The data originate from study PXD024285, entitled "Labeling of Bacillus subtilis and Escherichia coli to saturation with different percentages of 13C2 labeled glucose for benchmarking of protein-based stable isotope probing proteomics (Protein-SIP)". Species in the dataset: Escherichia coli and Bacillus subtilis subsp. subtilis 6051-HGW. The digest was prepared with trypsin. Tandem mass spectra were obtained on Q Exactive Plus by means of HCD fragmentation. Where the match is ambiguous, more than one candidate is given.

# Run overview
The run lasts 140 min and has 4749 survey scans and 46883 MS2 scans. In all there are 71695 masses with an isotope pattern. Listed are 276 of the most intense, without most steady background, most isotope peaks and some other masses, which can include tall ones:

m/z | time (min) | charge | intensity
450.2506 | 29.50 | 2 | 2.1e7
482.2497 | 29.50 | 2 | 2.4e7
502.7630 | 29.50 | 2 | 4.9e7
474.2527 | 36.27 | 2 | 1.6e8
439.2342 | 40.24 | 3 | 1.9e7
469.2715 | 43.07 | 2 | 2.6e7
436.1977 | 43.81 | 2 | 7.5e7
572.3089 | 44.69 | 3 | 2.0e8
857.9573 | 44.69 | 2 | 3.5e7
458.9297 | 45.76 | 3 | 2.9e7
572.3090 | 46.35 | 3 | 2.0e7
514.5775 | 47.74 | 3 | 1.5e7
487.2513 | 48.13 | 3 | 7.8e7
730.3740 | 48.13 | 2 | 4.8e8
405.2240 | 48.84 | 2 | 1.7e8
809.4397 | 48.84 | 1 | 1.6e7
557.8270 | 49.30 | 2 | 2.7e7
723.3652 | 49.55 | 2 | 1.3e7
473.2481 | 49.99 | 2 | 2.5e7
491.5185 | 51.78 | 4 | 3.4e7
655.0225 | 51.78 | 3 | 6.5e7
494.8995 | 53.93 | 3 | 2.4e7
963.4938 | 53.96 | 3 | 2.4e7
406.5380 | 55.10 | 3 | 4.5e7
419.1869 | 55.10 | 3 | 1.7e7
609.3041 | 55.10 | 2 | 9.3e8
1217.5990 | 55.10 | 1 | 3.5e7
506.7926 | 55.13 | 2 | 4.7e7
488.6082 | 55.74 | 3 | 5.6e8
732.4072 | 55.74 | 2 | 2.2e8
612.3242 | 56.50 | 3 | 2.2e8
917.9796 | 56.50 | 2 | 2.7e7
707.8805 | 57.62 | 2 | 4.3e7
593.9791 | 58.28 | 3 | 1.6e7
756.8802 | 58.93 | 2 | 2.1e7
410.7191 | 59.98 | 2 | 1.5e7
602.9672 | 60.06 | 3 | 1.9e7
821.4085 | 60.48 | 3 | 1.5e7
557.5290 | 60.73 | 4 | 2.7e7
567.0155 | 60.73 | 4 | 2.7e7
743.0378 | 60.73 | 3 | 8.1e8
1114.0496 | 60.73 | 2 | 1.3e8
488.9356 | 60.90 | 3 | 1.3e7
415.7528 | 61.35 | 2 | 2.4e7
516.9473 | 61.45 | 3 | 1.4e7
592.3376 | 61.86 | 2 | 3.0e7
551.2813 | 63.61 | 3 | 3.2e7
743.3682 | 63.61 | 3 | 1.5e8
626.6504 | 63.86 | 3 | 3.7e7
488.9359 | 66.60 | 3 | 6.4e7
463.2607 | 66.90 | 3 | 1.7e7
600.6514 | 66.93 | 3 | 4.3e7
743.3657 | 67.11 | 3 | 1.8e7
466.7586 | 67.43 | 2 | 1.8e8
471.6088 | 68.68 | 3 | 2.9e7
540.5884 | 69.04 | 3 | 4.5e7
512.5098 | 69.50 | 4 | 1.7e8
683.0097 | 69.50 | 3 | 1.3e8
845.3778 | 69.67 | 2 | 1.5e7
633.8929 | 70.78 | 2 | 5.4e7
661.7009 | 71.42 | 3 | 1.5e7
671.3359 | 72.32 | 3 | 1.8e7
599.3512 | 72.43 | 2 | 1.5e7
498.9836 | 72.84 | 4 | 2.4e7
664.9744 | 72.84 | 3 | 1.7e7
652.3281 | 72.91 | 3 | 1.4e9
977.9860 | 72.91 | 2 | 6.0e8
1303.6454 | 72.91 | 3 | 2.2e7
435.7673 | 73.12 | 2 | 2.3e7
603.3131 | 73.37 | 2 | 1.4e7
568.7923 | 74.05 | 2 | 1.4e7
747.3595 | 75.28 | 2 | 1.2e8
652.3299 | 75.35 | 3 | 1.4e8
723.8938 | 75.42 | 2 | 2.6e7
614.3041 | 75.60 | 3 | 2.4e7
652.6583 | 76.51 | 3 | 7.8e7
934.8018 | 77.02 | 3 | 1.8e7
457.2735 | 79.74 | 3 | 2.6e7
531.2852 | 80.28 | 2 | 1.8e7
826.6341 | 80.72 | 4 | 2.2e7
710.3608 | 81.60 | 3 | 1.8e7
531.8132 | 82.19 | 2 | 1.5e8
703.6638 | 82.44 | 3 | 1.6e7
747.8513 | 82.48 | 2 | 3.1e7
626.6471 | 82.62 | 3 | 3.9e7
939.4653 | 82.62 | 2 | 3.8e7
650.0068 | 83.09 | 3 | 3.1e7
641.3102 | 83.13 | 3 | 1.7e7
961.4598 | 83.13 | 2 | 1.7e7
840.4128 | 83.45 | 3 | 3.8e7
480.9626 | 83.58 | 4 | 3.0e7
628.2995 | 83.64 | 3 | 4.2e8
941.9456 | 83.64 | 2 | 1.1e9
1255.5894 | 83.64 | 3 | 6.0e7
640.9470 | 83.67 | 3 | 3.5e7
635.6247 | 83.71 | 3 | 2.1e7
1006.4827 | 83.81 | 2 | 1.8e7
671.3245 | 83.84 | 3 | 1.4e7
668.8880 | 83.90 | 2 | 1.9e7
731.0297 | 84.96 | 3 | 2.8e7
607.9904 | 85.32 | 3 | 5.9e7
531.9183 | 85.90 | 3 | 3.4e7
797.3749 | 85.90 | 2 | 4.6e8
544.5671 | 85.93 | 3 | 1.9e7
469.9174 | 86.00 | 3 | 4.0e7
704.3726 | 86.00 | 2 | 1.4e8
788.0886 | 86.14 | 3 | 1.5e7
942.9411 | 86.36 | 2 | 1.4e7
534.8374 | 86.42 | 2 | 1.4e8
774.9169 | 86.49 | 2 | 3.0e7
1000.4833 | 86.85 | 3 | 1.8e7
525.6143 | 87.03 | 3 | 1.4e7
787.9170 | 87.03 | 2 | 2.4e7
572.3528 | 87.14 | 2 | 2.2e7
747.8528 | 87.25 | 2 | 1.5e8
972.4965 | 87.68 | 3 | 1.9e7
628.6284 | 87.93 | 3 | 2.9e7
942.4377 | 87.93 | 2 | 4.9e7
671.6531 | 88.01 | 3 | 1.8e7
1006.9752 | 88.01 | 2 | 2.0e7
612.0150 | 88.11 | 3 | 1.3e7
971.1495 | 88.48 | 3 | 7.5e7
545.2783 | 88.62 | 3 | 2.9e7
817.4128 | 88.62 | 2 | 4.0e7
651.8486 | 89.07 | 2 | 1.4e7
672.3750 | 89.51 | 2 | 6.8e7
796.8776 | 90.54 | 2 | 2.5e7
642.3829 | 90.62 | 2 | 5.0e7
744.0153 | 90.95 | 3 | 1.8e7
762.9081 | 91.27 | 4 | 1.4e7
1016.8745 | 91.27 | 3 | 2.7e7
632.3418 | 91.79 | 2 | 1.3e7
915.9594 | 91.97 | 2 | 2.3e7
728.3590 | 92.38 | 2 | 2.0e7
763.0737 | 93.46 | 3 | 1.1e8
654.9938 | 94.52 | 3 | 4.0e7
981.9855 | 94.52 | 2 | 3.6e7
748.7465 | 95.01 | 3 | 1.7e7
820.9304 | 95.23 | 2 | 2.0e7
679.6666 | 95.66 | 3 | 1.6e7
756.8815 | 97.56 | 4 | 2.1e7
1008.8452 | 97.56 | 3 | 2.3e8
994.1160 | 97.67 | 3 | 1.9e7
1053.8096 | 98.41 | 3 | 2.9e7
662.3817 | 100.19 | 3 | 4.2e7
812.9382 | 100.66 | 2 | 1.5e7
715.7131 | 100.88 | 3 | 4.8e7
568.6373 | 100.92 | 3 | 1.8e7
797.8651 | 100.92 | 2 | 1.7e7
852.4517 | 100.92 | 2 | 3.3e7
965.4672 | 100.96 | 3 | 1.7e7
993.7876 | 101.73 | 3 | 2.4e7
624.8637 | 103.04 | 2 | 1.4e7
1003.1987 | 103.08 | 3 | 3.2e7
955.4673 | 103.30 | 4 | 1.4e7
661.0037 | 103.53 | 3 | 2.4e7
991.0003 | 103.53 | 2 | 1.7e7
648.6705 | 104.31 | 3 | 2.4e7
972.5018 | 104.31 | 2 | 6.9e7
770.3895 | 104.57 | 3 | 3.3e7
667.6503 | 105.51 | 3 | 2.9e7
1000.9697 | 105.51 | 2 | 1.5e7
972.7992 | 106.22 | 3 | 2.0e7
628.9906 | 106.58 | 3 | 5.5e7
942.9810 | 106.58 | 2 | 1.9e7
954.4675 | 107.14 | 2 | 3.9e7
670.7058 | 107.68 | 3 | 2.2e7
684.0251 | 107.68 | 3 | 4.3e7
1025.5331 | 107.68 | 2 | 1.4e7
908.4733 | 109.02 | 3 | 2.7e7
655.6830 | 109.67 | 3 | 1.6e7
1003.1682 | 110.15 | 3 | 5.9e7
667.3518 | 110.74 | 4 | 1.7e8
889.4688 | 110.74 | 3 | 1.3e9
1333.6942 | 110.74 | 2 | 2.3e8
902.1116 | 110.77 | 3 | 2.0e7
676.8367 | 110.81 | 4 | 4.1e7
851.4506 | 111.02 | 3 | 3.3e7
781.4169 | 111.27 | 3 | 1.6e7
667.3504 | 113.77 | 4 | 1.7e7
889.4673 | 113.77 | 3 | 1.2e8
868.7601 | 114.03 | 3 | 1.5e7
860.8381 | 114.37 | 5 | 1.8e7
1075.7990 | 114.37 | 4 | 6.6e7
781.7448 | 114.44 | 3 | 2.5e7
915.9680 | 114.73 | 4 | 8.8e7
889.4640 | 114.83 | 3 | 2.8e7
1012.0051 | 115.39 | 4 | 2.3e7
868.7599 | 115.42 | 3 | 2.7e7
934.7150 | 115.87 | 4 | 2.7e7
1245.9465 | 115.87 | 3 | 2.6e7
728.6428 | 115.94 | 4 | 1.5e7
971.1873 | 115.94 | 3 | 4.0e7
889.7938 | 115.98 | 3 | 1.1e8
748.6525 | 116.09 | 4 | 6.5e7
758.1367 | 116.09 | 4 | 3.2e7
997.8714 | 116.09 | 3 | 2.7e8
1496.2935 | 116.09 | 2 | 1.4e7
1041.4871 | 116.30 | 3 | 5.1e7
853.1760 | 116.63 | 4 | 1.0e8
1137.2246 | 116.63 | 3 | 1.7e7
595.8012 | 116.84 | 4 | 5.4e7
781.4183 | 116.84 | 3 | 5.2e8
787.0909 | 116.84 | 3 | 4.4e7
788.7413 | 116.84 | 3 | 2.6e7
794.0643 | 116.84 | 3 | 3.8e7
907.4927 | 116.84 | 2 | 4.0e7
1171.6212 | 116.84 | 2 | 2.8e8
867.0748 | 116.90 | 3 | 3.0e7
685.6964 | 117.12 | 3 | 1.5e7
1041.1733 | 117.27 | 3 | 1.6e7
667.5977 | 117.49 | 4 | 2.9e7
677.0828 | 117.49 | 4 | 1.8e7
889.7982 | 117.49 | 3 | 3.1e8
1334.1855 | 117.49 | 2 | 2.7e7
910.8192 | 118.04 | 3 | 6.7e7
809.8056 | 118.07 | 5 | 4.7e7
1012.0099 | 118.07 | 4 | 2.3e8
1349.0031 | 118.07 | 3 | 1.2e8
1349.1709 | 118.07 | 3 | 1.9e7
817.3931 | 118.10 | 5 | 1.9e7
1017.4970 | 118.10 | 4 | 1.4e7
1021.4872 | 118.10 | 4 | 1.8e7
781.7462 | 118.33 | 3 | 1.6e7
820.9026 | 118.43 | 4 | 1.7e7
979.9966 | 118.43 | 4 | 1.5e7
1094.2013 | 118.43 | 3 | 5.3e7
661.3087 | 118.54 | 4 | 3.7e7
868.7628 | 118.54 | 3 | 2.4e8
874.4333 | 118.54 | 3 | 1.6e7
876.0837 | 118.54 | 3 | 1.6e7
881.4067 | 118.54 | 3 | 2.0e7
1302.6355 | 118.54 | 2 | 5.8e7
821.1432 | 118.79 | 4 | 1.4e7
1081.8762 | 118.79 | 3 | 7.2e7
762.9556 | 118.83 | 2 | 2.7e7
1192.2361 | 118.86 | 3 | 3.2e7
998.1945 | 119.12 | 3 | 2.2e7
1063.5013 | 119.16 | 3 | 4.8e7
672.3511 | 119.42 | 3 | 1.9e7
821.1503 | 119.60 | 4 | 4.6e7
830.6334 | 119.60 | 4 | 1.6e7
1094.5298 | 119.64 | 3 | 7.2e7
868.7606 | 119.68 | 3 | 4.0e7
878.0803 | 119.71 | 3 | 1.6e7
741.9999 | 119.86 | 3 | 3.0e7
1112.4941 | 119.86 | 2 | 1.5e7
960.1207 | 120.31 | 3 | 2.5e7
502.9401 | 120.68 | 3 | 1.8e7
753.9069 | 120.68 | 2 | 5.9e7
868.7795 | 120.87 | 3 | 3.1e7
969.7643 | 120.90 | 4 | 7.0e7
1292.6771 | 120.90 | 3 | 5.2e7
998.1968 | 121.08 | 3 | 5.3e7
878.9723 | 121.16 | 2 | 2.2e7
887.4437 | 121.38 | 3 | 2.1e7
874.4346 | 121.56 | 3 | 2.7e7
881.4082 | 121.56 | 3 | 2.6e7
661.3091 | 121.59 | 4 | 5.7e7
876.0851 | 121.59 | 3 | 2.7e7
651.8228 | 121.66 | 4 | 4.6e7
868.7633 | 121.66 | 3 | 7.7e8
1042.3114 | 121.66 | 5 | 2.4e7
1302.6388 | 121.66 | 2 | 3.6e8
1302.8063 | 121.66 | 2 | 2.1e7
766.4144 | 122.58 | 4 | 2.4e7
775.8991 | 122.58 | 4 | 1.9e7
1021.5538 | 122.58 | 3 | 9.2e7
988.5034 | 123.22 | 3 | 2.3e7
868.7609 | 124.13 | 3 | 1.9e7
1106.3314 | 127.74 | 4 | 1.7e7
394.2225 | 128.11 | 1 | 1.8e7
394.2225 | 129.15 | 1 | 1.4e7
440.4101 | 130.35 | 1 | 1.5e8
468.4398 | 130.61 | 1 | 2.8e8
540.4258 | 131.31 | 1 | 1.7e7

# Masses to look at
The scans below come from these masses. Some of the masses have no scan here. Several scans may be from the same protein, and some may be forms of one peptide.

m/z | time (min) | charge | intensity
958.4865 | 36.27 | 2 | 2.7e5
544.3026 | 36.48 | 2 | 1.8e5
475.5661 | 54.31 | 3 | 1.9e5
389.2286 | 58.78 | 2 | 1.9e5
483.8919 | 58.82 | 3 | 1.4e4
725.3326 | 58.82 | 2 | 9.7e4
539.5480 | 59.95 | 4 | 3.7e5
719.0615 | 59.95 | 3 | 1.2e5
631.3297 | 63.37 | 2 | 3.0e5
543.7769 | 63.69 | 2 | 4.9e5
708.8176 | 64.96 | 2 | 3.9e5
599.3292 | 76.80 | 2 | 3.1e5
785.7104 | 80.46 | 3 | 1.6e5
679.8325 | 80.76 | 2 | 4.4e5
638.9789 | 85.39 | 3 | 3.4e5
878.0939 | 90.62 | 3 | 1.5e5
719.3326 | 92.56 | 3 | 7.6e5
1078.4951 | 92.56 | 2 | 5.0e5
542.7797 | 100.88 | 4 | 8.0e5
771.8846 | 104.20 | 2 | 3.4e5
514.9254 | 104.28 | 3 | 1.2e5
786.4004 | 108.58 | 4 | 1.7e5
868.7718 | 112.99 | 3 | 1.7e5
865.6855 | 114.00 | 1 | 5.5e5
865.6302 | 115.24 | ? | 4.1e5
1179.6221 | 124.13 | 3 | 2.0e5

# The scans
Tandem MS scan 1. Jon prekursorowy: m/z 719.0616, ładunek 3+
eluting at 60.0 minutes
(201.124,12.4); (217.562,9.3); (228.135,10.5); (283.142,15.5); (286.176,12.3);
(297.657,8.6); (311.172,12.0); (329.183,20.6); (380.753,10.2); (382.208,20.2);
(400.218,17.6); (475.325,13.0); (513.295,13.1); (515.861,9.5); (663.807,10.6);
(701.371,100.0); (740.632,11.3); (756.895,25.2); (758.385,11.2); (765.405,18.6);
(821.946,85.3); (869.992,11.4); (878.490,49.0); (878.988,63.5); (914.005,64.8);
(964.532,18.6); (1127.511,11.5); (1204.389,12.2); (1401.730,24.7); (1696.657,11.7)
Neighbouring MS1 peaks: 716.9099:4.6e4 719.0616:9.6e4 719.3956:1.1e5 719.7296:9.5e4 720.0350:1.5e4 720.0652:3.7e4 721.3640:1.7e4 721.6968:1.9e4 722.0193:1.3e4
Top candidate: AGVTAIIQPGGSIRDEDSIKK - 90%
Fragment ions:
y4	475.325
y13	1401.730
y13^2	701.371
y14^2	765.405
y15^2	821.946
y16^2	878.490
y17^2	914.005
y18^2	964.532
b3	228.135
b4	329.183
b5	400.218
b6	513.295
y14-NH3^2	756.895
b4-H2O	311.172
b5-H2O	382.208
int(VT)	201.124
int(QPG)	283.142
int(TAI)	286.176
y16^2 isotope	878.988

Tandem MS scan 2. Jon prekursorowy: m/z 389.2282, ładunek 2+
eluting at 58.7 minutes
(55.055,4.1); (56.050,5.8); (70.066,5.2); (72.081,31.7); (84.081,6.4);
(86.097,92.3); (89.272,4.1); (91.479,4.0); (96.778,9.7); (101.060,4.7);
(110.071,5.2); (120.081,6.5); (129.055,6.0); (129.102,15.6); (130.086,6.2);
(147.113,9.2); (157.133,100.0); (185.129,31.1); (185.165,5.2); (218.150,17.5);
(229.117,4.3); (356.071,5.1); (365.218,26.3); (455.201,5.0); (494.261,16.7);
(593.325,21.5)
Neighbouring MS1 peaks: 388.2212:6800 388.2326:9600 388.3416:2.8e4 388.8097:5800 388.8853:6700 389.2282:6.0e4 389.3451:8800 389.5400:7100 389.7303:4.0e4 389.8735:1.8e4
Top candidate: ALVEFAK - 99%
Fragment ions:
y1	147.113
y2	218.150
y3	365.218
y4	494.261
y5	593.325
b2	185.129
y1-H2O	129.102
y1-NH3	130.086
a2	157.133
int(VE)	229.117
V immonium	72.081
K-NH3 immonium	84.081
L/I immonium	86.097
F immonium	120.081

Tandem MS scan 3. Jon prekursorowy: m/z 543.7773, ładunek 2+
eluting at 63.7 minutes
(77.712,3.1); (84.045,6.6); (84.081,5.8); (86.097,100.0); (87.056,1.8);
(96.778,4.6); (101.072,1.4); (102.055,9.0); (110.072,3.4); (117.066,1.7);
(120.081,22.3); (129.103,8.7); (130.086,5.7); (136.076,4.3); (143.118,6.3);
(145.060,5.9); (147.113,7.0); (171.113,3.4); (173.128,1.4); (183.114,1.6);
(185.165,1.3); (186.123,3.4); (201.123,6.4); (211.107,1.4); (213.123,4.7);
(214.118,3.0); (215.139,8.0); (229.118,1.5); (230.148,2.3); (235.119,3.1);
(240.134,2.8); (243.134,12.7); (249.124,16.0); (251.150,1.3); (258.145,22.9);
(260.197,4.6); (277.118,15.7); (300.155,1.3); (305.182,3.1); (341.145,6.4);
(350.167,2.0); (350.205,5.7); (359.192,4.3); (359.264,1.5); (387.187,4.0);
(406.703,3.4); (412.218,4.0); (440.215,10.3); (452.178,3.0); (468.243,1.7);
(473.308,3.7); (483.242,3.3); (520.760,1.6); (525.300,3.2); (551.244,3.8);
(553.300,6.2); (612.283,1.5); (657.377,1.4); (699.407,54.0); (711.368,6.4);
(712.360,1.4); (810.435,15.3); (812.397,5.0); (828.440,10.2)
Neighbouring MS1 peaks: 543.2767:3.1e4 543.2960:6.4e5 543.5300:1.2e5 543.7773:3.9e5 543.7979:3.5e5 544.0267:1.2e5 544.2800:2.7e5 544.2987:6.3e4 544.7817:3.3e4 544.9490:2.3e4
Top candidate: FEVGSVYTGK - 99%
Fragment ions:
y1	147.113
y3	305.182
y4	468.243
y7	711.368
y8	810.435
b2	277.118
y1-H2O	129.103
y1-NH3	130.086
y2-H2O	186.123
a2	249.124
E-H2O immonium	84.045
K-NH3 immonium	84.081
E immonium	102.055
F immonium	120.081
Y immonium	136.076
Further peaks fit a co-eluting peptide: SGLEPENVLK [z=2] - b2 145.060, b3 258.145, y2 260.197, y3 359.264, b4 387.187, y4 473.308, y6 699.407, y7 828.440

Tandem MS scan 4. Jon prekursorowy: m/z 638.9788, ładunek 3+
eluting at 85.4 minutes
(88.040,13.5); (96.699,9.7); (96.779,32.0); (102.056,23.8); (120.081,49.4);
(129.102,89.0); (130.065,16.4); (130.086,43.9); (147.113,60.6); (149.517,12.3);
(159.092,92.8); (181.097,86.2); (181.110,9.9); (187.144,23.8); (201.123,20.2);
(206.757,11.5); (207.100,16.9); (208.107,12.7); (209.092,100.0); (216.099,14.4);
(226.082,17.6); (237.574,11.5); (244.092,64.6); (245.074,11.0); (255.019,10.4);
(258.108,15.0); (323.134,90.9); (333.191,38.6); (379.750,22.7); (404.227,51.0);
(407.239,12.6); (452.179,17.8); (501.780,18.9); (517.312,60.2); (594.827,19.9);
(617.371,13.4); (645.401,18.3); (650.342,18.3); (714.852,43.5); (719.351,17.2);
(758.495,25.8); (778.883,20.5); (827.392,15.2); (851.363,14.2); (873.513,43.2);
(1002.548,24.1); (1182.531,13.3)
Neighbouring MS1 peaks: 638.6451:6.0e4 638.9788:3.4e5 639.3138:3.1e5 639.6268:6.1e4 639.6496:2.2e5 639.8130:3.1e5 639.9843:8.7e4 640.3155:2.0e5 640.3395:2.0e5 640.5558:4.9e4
Top candidate: EPNEQEWEDLKLAWK - 99%
Fragment ions:
y1	147.113
y2	333.191
y3	404.227
y4	517.312
y5	645.401
y6	758.495
y6^2	379.750
y7	873.513
y8	1002.548
y8^2	501.780
y9^2	594.827
y1-H2O	129.102
y1-NH3	130.086
y10-H2O^2	650.342
y11-NH3^2	714.852
y12-H2O^2	778.883
b2-H2O	209.092
b3-H2O	323.134
b4-H2O	452.179
a1	102.056
int(NE-CO)	216.099
int(NE-H2O)	226.082
int(NE)	244.092
int(ED)	245.074
int(EQ)	258.108
D immonium	88.040
W immonium	159.092

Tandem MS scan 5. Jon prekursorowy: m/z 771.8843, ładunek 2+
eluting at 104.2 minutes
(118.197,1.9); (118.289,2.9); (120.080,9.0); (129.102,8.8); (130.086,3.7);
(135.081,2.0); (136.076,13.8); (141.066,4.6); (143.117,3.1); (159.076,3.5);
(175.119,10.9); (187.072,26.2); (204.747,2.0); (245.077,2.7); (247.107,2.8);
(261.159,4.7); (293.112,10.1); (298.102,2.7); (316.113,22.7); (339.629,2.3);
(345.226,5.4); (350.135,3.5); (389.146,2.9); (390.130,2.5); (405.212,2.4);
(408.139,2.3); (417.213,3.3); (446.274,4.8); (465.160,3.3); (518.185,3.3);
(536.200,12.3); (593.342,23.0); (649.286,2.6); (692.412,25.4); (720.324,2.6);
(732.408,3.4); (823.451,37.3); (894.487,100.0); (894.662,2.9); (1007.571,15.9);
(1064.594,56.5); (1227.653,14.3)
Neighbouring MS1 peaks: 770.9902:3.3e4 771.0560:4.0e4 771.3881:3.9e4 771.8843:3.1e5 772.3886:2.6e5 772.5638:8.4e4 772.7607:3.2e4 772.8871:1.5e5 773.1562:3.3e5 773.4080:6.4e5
Top candidate: ADEYGIAMVFTGIR - 99%
Fragment ions:
y1	175.119
y3	345.226
y4	446.274
y5	593.342
y6	692.412
y7	823.451
y8	894.487
y9	1007.571
y10	1064.594
y11	1227.653
b2	187.072
b3	316.113
b5	536.200
b6	649.286
b7	720.324
b3-H2O	298.102
b5-H2O	518.185
a2	159.076
int(DE)	245.077
int(EY)	293.112
int(EYG)	350.135
int(DEY-H2O)	390.130
int(YGIA)	405.212
int(DEY)	408.139
int(DEYG)	465.160
F immonium	120.080
Y immonium	136.076

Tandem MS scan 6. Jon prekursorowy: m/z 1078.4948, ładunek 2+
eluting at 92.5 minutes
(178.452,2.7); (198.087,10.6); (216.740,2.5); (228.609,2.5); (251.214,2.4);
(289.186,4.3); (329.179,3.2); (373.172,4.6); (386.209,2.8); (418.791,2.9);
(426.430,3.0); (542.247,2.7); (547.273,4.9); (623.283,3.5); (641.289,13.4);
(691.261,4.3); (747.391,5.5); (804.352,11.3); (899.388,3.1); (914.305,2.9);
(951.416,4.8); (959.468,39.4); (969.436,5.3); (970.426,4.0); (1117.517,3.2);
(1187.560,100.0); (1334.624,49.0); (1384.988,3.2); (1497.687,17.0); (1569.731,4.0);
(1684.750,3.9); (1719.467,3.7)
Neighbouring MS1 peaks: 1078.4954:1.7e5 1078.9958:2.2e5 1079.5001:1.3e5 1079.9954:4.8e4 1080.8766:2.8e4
Top candidate: GSALGSDAYFPMPDTVEEAAK - 90%
Fragment ions:
y3	289.186
y5	547.273
y7	747.391
y9	959.468
y11	1187.560
y12	1334.624
y13	1497.687
b4	329.179
b5	386.209
b10	969.436
b3-H2O	198.087
b8-H2O	641.289
b9-H2O	804.352
b10-H2O	951.416
int(LGSD)	373.172
int(PDTVE)	542.247

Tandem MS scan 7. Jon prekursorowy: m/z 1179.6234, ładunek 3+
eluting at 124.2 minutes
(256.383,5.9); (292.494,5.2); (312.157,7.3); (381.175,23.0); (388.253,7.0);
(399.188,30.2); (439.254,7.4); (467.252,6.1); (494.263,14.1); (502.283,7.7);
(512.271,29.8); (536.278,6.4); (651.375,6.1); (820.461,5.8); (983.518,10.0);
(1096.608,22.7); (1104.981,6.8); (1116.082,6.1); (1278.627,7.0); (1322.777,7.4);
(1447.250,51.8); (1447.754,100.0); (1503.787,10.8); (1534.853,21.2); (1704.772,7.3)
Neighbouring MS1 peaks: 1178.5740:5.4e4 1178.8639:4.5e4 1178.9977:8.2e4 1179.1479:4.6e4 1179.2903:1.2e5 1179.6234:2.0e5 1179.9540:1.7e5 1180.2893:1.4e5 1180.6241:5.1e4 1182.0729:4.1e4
Top candidate: ESLSILPQLEELYKDDQPDLIIYDFVALAGK with an M+1 precursor - 90%
Fragment ions:
y4	388.253
y8	820.461
y9	983.518
y10	1096.608
y12	1322.777
y14	1534.853
y25^2	1447.250
y26^2	1503.787
b3-H2O	312.157
b4-H2O	399.188
b5-H2O	512.271
int(PDLI)	439.254
y25^2 isotope	1447.754

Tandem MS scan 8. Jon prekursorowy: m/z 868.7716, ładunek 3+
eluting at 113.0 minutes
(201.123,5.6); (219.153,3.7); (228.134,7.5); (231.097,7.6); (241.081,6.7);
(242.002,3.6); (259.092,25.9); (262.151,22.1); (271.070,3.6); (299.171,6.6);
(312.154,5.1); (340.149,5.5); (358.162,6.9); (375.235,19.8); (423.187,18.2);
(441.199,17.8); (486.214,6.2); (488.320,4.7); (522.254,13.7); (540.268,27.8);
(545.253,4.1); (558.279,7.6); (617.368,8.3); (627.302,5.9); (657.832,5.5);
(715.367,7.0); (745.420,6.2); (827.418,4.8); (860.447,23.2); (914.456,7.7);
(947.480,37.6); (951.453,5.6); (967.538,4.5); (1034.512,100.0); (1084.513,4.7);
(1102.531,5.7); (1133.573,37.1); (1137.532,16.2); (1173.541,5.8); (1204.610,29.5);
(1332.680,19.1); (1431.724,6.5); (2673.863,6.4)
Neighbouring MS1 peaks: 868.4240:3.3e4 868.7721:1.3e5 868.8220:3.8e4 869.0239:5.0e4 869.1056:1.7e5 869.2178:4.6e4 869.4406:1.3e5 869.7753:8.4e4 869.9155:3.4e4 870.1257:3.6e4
Top candidate: EEVTVSSLQEAVQAVSSDQELLSR - 99%
Fragment ions:
y2	262.151
y3	375.235
y4	488.320
y5	617.368
y6	745.420
y7	860.447
y8	947.480
y9	1034.512
y10	1133.573
y11	1204.610
y12	1332.680
y13	1431.724
b2	259.092
b3	358.162
b5	558.279
b10	1102.531
y12-H2O^2	657.832
b2-H2O	241.081
b3-H2O	340.149
b4-H2O	441.199
b5-H2O	540.268
b6-H2O	627.302
b8-H2O	827.418
b10-H2O	1084.513
a2	231.097
int(VT)	201.123
int(VQ)	228.134
int(AVQ)	299.171

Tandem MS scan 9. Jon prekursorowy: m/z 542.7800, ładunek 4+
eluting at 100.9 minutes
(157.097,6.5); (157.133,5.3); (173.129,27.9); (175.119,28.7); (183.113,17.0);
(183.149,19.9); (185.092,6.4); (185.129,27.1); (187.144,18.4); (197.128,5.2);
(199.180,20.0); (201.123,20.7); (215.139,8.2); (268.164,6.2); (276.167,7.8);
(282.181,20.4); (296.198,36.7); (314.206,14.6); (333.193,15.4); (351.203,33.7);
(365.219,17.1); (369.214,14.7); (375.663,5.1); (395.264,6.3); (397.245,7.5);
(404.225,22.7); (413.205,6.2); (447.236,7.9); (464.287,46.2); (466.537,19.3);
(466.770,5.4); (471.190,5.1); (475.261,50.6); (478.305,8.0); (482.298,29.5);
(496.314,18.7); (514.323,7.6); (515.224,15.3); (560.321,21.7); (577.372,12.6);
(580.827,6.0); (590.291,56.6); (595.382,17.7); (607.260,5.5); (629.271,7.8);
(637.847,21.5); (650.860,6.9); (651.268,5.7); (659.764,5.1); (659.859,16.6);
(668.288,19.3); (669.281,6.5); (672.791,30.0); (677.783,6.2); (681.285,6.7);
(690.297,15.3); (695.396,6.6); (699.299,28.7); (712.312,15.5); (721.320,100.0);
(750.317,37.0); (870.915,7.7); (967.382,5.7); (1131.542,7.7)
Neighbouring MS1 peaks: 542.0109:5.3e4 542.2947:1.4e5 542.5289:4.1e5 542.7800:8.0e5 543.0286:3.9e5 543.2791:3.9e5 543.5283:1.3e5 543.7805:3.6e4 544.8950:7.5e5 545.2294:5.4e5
Top candidate: no confident match

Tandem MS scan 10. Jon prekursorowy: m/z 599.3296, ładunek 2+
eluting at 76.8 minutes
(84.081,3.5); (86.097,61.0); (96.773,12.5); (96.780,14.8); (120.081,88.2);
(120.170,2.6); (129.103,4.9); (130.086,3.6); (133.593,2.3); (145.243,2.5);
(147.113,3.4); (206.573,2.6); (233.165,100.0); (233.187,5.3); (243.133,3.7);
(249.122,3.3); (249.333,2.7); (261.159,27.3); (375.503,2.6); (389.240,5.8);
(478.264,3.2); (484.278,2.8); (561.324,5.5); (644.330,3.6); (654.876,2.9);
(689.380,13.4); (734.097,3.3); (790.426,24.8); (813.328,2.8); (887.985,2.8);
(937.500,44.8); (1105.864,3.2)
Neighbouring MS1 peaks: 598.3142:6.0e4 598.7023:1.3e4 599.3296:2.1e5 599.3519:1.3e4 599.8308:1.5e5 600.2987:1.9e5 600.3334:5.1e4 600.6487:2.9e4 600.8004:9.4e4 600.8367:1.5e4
Top candidate: FIFTQTALEK - 99%
Fragment ions:
y1	147.113
y3	389.240
y5	561.324
y6	689.380
y7	790.426
y8	937.500
b2	261.159
y1-H2O	129.103
y1-NH3	130.086
a2	233.165
int(LE)	243.133
int(FT)	249.122
K-NH3 immonium	84.081
L/I immonium	86.097
F immonium	120.081

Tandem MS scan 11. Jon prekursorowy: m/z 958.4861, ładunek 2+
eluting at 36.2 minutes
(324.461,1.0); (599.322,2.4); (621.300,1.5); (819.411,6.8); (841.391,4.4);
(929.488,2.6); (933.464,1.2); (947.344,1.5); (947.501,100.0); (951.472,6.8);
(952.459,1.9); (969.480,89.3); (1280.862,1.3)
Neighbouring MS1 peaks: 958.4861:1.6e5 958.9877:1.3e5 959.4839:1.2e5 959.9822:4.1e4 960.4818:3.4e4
Top candidate: M(+15.99)SNLVTSVVKHDEERR - 60%; or other - 40%
Fragment ions:
y6	841.391
y7	969.480
b9	947.501
y7-H2O	951.472
y7-NH3	952.459
b9-H2O	929.488

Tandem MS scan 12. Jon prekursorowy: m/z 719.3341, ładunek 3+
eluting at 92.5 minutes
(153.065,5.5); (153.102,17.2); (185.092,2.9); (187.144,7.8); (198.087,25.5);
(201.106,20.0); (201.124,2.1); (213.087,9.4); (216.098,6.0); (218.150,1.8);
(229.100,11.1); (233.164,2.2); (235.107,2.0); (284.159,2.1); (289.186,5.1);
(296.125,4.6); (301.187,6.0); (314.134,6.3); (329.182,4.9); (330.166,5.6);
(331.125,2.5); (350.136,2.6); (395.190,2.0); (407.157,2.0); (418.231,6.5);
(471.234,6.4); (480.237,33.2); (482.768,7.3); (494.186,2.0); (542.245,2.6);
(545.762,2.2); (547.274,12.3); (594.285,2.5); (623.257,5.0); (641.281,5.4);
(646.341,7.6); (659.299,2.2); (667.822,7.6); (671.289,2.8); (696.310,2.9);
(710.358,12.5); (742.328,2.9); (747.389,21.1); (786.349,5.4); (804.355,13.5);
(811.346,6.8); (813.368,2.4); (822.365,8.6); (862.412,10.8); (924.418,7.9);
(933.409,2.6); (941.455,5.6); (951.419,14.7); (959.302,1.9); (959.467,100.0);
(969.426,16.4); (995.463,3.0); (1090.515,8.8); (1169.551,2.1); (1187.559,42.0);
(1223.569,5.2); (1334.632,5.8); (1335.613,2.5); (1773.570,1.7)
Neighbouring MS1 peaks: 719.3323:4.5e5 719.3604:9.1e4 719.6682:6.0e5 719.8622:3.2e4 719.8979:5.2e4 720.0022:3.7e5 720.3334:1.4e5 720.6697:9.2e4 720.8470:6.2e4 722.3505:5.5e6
The same neutral mass as scan 6, at another charge and at about the same time. Shared peaks include scan 6's b4, b10, y3, y5, y7, y9, y11 and y12.
Top candidate: GSALGSDAYFPMPDTVEEAAK - 99%
Fragment ions:
y2	218.150
y3	289.186
y4	418.231
y5	547.274
y6	646.341
y7	747.389
y8	862.412
y9	959.467
y9^2	480.237
y10	1090.515
y10^2	545.762
y11	1187.559
y11^2	594.285
y12	1334.632
y12^2	667.822
b3	216.098
b4	329.182
b8	659.299
b9	822.365
b10	969.426
y2-NH3	201.124
y4-NH3^2	201.106
y9-H2O	941.455
y9-H2O^2	471.234
y11-H2O	1169.551
b3-H2O	198.087
b9-H2O	804.355
b10-H2O	951.419
a4	301.187
int(PD-CO)	185.092
int(PD)	213.087
int(PM)	229.100
int(AY)	235.107
int(PDT-H2O)	296.125
int(PDT)	314.134
int(TVE)	330.166
int(GSDA)	331.125
int(DAY)	350.136
int(PDTVE)	542.245
int(PDTVEE)	671.289

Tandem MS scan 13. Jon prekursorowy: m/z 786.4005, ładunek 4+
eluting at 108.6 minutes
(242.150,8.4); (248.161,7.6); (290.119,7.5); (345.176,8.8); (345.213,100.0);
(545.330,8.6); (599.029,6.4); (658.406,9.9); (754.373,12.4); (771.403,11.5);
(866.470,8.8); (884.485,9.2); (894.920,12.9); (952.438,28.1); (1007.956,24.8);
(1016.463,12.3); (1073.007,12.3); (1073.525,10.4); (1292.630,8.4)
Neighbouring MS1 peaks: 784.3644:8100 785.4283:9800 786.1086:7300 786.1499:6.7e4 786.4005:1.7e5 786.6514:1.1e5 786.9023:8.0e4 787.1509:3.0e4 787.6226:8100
Top candidate: QLTSVQGGLLIQDLDMHGFDDAEISIPTK with an M+1 precursor - 90%
Fragment ions:
y2	248.161
y3	345.213
y5	545.330
y6	658.406
y12	1292.630
y16^2	894.920
y17^2	952.438
y18^2	1016.463
y19^2	1073.007
b2	242.150
b8	771.403
b9	884.485
y18-NH3^2	1007.956
b8-NH3	754.373
b9-H2O	866.470

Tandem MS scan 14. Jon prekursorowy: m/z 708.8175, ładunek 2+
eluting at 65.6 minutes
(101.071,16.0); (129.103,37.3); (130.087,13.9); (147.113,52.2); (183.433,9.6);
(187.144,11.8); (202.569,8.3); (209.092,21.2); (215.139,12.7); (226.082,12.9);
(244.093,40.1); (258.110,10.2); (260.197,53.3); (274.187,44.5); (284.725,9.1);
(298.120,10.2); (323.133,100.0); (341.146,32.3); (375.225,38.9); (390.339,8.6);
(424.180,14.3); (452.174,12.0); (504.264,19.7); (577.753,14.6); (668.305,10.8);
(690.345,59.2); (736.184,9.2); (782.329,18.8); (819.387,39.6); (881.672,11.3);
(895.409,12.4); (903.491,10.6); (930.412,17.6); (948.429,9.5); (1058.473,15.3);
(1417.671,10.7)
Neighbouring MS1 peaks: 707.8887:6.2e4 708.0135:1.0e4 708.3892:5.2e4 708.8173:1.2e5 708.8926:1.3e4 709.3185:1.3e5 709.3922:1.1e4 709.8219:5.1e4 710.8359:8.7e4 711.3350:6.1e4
Against scan 4, the neutral mass is about 498.29 Da lighter. Recurring here: scan 4's y1. Moved by the same mass: scan 4's y6 to 260.197 (y2 here), y7 to 375.225 (y3 here), y8 to 504.264 (y4 here).
Top candidate: EPNEQEWEDLK - 99%
Fragment ions:
y1	147.113
y2	260.197
y3	375.225
y4	504.264
y5	690.345
y6	819.387
b3	341.146
y1-H2O	129.103
y1-NH3	130.087
y7-NH3	930.412
y8-H2O	1058.473
b2-H2O	209.092
b3-H2O	323.133
b4-H2O	452.174
int(NE-H2O)	226.082
int(NE)	244.093
int(EQ)	258.110
Q immonium	101.071

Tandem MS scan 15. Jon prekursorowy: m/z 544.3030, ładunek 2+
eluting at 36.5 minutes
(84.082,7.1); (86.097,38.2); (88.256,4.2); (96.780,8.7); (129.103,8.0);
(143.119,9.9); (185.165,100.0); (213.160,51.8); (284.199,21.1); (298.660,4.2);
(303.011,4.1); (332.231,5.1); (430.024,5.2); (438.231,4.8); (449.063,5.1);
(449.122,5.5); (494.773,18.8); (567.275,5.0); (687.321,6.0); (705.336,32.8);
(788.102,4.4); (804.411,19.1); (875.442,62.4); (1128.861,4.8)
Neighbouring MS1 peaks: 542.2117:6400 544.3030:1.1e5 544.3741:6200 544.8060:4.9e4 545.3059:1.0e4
Top candidate: VLAVDEEKGK - 99%
Fragment ions:
y3	332.231
y6	705.336
y7	804.411
y8	875.442
y8^2	438.231
y9^2	494.773
b2	213.160
b3	284.199
y1-H2O	129.103
y6-H2O	687.321
a2	185.165
K-NH3 immonium	84.082
L/I immonium	86.097

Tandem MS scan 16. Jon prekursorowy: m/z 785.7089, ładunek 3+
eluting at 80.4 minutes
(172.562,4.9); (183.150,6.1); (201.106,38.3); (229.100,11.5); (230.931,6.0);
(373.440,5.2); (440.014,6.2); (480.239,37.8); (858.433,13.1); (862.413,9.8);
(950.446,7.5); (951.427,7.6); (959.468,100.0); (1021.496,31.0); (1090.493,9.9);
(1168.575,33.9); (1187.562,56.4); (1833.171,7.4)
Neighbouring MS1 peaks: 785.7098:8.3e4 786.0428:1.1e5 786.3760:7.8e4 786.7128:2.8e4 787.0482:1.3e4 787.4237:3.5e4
Compared with scan 12, the neutral mass is about 199.12 Da heavier. Shared peaks include scan 12's y8, y9, y9^2 and y11. Shifted by that mass: scan 12's b8 to 858.433 (b10 here), b9 to 1021.496 (b11 here), b10 to 1168.575 (b12 here).
Top candidate: AKGSALGSDAYFPMPDTVEEAAK - 90%
Fragment ions:
y8	862.413
y9	959.468
y9^2	480.239
y11	1187.562
b10	858.433
b11	1021.496
b12	1168.575
y4-NH3^2	201.106
int(PM)	229.100

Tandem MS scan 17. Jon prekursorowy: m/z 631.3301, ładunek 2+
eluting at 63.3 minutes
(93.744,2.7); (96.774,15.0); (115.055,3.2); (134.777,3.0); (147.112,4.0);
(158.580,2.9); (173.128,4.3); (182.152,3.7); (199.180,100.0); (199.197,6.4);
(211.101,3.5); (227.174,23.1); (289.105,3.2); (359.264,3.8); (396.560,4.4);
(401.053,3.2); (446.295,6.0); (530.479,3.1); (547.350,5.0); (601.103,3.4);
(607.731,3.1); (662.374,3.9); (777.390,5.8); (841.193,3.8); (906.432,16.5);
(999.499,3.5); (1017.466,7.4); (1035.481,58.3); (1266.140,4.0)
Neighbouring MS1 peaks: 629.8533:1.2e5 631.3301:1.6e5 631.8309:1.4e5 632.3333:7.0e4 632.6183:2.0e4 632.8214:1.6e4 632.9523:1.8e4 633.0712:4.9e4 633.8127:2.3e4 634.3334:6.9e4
Top candidate: LIEEDDTSVLK - 99%
Fragment ions:
y1	147.112
y3	359.264
y4	446.295
y5	547.350
y6	662.374
y7	777.390
y8	906.432
y9	1035.481
b2	227.174
y9-H2O	1017.466
a2	199.180

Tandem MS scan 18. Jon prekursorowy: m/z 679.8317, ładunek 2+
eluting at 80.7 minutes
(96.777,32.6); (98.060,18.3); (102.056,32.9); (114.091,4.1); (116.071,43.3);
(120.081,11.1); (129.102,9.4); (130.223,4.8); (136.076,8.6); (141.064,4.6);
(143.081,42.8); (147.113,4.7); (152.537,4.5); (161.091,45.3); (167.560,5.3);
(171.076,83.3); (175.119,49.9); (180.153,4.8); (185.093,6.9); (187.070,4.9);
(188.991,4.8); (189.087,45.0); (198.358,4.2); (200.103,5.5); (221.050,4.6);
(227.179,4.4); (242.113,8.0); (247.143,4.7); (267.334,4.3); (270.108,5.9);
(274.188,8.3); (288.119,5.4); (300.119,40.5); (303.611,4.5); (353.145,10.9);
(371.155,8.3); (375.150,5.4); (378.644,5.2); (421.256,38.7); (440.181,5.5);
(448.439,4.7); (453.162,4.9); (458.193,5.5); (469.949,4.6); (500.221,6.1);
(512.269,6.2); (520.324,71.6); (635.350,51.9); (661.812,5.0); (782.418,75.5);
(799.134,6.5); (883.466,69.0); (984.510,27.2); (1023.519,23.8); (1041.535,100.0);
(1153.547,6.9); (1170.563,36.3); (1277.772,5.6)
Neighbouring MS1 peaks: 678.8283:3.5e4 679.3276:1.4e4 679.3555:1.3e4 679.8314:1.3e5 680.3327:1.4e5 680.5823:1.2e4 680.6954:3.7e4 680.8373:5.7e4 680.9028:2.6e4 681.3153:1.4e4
Top candidate: STEGTTFDVFVR - 99%
Fragment ions:
y1	175.119
y2	274.188
y3	421.256
y4	520.324
y5	635.350
y6	782.418
y7	883.466
y8	984.510
y9	1041.535
b2	189.087
b4	375.150
y9-H2O	1023.519
y9-H2O^2	512.269
y10-NH3	1153.547
b2-H2O	171.076
b3-H2O	300.119
a2	161.091
int(EG)	187.070
int(VF)	247.143
int(TEG-H2O)	270.108
int(TEG)	288.119
E immonium	102.056
F immonium	120.081

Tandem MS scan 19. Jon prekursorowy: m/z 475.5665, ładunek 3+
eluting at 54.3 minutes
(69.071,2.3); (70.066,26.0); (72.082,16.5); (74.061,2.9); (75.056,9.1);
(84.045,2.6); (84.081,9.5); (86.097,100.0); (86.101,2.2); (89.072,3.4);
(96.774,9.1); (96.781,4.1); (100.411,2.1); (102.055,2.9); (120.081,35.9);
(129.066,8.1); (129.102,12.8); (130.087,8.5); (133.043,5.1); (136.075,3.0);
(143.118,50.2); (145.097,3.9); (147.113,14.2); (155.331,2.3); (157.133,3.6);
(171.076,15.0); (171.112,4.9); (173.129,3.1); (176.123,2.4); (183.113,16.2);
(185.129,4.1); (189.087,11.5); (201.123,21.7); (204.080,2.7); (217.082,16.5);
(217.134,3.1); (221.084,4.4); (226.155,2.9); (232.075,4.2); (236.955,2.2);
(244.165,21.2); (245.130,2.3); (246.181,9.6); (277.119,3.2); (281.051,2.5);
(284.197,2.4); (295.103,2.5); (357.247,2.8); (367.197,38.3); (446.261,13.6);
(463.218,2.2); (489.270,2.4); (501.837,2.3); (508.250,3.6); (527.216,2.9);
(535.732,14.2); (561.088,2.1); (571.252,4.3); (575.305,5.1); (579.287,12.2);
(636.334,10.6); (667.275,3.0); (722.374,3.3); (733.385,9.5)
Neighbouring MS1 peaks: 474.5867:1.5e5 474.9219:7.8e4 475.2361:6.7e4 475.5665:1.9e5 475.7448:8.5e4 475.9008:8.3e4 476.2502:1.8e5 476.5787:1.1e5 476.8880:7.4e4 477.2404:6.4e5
Top candidate: GIIAC(+57.02)GDDEHLPK - 99%
Fragment ions:
y1	147.113
y1^2	74.061
y2	244.165
y3	357.247
y9^2	535.732
y10^2	571.252
b2	171.112
b3	284.197
y1-H2O	129.102
y1-NH3	130.087
y2-H2O	226.155
y9-NH3^2	527.216
a2	143.118
int(IA-CO)	157.133
int(IA)	185.129
int(AC(+57.02)-CO)	204.080
int(AC(+57.02))	232.075
P immonium	70.066
E-H2O immonium	84.045
K-NH3 immonium	84.081
L/I immonium	86.097
E immonium	102.055
C(cam) immonium	133.043

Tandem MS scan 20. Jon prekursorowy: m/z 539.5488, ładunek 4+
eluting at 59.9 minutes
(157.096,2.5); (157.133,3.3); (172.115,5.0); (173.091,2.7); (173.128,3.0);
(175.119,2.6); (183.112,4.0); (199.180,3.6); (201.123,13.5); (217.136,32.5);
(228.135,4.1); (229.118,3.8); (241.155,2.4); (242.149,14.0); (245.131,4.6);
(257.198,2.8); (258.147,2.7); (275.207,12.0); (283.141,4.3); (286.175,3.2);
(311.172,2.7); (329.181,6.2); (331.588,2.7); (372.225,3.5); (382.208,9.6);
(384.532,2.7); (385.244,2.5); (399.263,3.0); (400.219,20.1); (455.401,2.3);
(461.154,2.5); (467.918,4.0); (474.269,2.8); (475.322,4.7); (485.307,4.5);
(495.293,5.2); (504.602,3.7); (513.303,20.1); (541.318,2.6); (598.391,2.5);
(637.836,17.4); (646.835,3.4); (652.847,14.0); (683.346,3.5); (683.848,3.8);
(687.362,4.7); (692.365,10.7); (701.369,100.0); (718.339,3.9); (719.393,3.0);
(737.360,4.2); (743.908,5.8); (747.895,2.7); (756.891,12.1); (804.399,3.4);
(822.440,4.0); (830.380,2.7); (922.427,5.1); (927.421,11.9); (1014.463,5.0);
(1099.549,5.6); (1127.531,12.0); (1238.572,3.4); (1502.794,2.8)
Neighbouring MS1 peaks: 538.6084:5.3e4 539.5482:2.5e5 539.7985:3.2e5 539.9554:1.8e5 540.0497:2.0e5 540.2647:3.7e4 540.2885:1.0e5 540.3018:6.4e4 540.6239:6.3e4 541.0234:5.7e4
The same neutral mass as scan 1, in a different charge state and at about the same time. Shared peaks include that scan's b3, b4, b5, b6, y4 and y13^2.
Top candidate: AGVTAIIQPGGSIRDEDSIKK - 90%
Fragment ions:
y2	275.207
y4	475.322
y6	719.393
y12^2	652.847
y13^2	701.369
y13^3	467.918
b3	228.135
b4	329.181
b5	400.219
b6	513.303
y2-H2O	257.198
y13-H2O^2	692.365
y14-NH3^2	756.891
b4-H2O	311.172
b5-H2O	382.208
b6-H2O	495.293
a5	372.225
a6	485.307
int(GV)	157.096
int(TA)	173.091
int(VT-CO)	173.128
int(VT-H2O)	183.112
int(VT)	201.123
int(IQ)	242.149
int(GVT)	258.147
int(QPG)	283.141
int(TAI)	286.175
int(VTAI)	385.244
int(TAII)	399.263

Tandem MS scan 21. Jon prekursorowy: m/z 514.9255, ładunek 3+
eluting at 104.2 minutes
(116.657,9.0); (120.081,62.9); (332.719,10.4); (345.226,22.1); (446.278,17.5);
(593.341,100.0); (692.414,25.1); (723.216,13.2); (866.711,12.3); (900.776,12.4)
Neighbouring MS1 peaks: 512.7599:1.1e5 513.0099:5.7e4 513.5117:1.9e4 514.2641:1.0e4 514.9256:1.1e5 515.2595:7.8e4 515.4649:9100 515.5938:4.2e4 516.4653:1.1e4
Same neutral mass as scan 5, in a different charge state and at about the same time. The peaks in common include that scan's y3, y4, y5 and y6.
Top candidate: ADEYGIAMVFTGIR - 90%
Fragment ions:
y3	345.226
y4	446.278
y5	593.341
y6	692.414
F immonium	120.081

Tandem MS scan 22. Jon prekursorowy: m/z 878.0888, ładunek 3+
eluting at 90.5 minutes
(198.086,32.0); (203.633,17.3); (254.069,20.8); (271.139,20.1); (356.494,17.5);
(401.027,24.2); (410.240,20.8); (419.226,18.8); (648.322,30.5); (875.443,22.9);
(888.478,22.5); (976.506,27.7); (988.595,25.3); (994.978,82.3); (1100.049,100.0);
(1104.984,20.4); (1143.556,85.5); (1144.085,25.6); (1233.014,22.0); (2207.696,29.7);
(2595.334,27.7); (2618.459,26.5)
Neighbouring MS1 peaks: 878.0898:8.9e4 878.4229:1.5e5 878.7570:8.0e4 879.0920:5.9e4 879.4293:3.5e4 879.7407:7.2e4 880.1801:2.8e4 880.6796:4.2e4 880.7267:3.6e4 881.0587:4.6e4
Top candidate: GTGMSPLAQILHDN(+0.98)GYTVQGSDIEK - 90%
Fragment ions:
y6	648.322
y8	875.443
y9	976.506
y18^2	994.978
y20^2	1100.049
y21^2	1143.556
b3-H2O	198.086
int(PLAQ)	410.240

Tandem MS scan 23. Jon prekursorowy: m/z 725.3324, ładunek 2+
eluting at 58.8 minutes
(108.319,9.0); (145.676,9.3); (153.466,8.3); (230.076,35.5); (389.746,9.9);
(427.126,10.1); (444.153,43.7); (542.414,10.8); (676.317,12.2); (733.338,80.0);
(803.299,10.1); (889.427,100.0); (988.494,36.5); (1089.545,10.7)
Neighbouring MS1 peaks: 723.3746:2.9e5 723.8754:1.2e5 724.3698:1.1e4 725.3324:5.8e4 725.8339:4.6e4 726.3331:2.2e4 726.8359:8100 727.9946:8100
Top candidate: DNMTVGVGAGQMNR - 90%
Fragment ions:
y6	676.317
y7	733.338
y9	889.427
y10	988.494
y11	1089.545
b2	230.076
b4-H2O	444.153

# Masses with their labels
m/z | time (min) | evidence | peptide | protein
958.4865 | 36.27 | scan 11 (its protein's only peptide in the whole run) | M(+15.99)SNLVTSVVKHDEERR (uncertain) | rbfA, if the peptide is right (rests on one peptide)
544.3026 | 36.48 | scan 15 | VLAVDEEKGK | yugI
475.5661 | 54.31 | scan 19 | GIIAC(+57.02)GDDEHLPK | murC
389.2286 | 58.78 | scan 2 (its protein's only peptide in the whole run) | ALVEFAK | ylbP (rests on one peptide)
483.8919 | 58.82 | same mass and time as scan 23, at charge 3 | DNMTVGVGAGQMNR | purH
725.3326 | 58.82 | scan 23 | DNMTVGVGAGQMNR | purH
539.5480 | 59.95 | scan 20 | AGVTAIIQPGGSIRDEDSIKK | purH
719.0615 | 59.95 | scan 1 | AGVTAIIQPGGSIRDEDSIKK | purH
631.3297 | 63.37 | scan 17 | LIEEDDTSVLK | murC
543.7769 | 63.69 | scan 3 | FEVGSVYTGK | yugI
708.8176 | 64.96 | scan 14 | EPNEQEWEDLK | purH
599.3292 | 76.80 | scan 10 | FIFTQTALEK | murC
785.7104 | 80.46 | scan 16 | AKGSALGSDAYFPMPDTVEEAAK | purH
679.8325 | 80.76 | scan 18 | STEGTTFDVFVR | murC
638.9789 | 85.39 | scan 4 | EPNEQEWEDLKLAWK | purH
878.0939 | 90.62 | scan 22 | GTGMSPLAQILHDN(+0.98)GYTVQGSDIEK | murC
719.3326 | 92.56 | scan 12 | GSALGSDAYFPMPDTVEEAAK | purH
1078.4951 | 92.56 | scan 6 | GSALGSDAYFPMPDTVEEAAK | purH
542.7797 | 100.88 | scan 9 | unlabelled | -
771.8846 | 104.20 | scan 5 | ADEYGIAMVFTGIR | purH
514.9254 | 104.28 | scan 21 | ADEYGIAMVFTGIR | purH
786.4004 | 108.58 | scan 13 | QLTSVQGGLLIQDLDMHGFDDAEISIPTK with an M+1 precursor | purH
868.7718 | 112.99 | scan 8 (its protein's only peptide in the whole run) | EEVTVSSLQEAVQAVSSDQELLSR | yjiC (rests on one peptide)
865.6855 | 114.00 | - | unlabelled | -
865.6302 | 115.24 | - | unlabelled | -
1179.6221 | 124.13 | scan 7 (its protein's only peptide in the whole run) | ESLSILPQLEELYKDDQPDLIIYDFVALAGK with an M+1 precursor | yjiC (rests on one peptide)

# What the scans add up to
- Scans 1, 4, 5, 6, 12, 13, 14, 16, 20, 21 and 23: 8 peptides of Bifunctional purine biosynthesis protein PurH (purH, P12048). These scans cover residues 364-392, 394-408, 423-436 and 451-508 of its 512 residues.
- Scans 3 and 15: 2 peptides of General stress protein 13 (yugI, P80870). These scans cover residues 5-14 and 62-71 of its 130 residues.
- Scans 7 and 8: 2 peptides of NDP-glycosyltransferase YjiC (yjiC, O34539). These scans cover residues 83-113 and 337-360 of its 392 residues.
- Scans 10, 17, 18, 19 and 22: 5 peptides of UDP-N-acetylmuramate--L-alanine ligase (murC, P40778). These scans cover residues 11-45, 199-211, 237-248 and 395-405 of its 432 residues.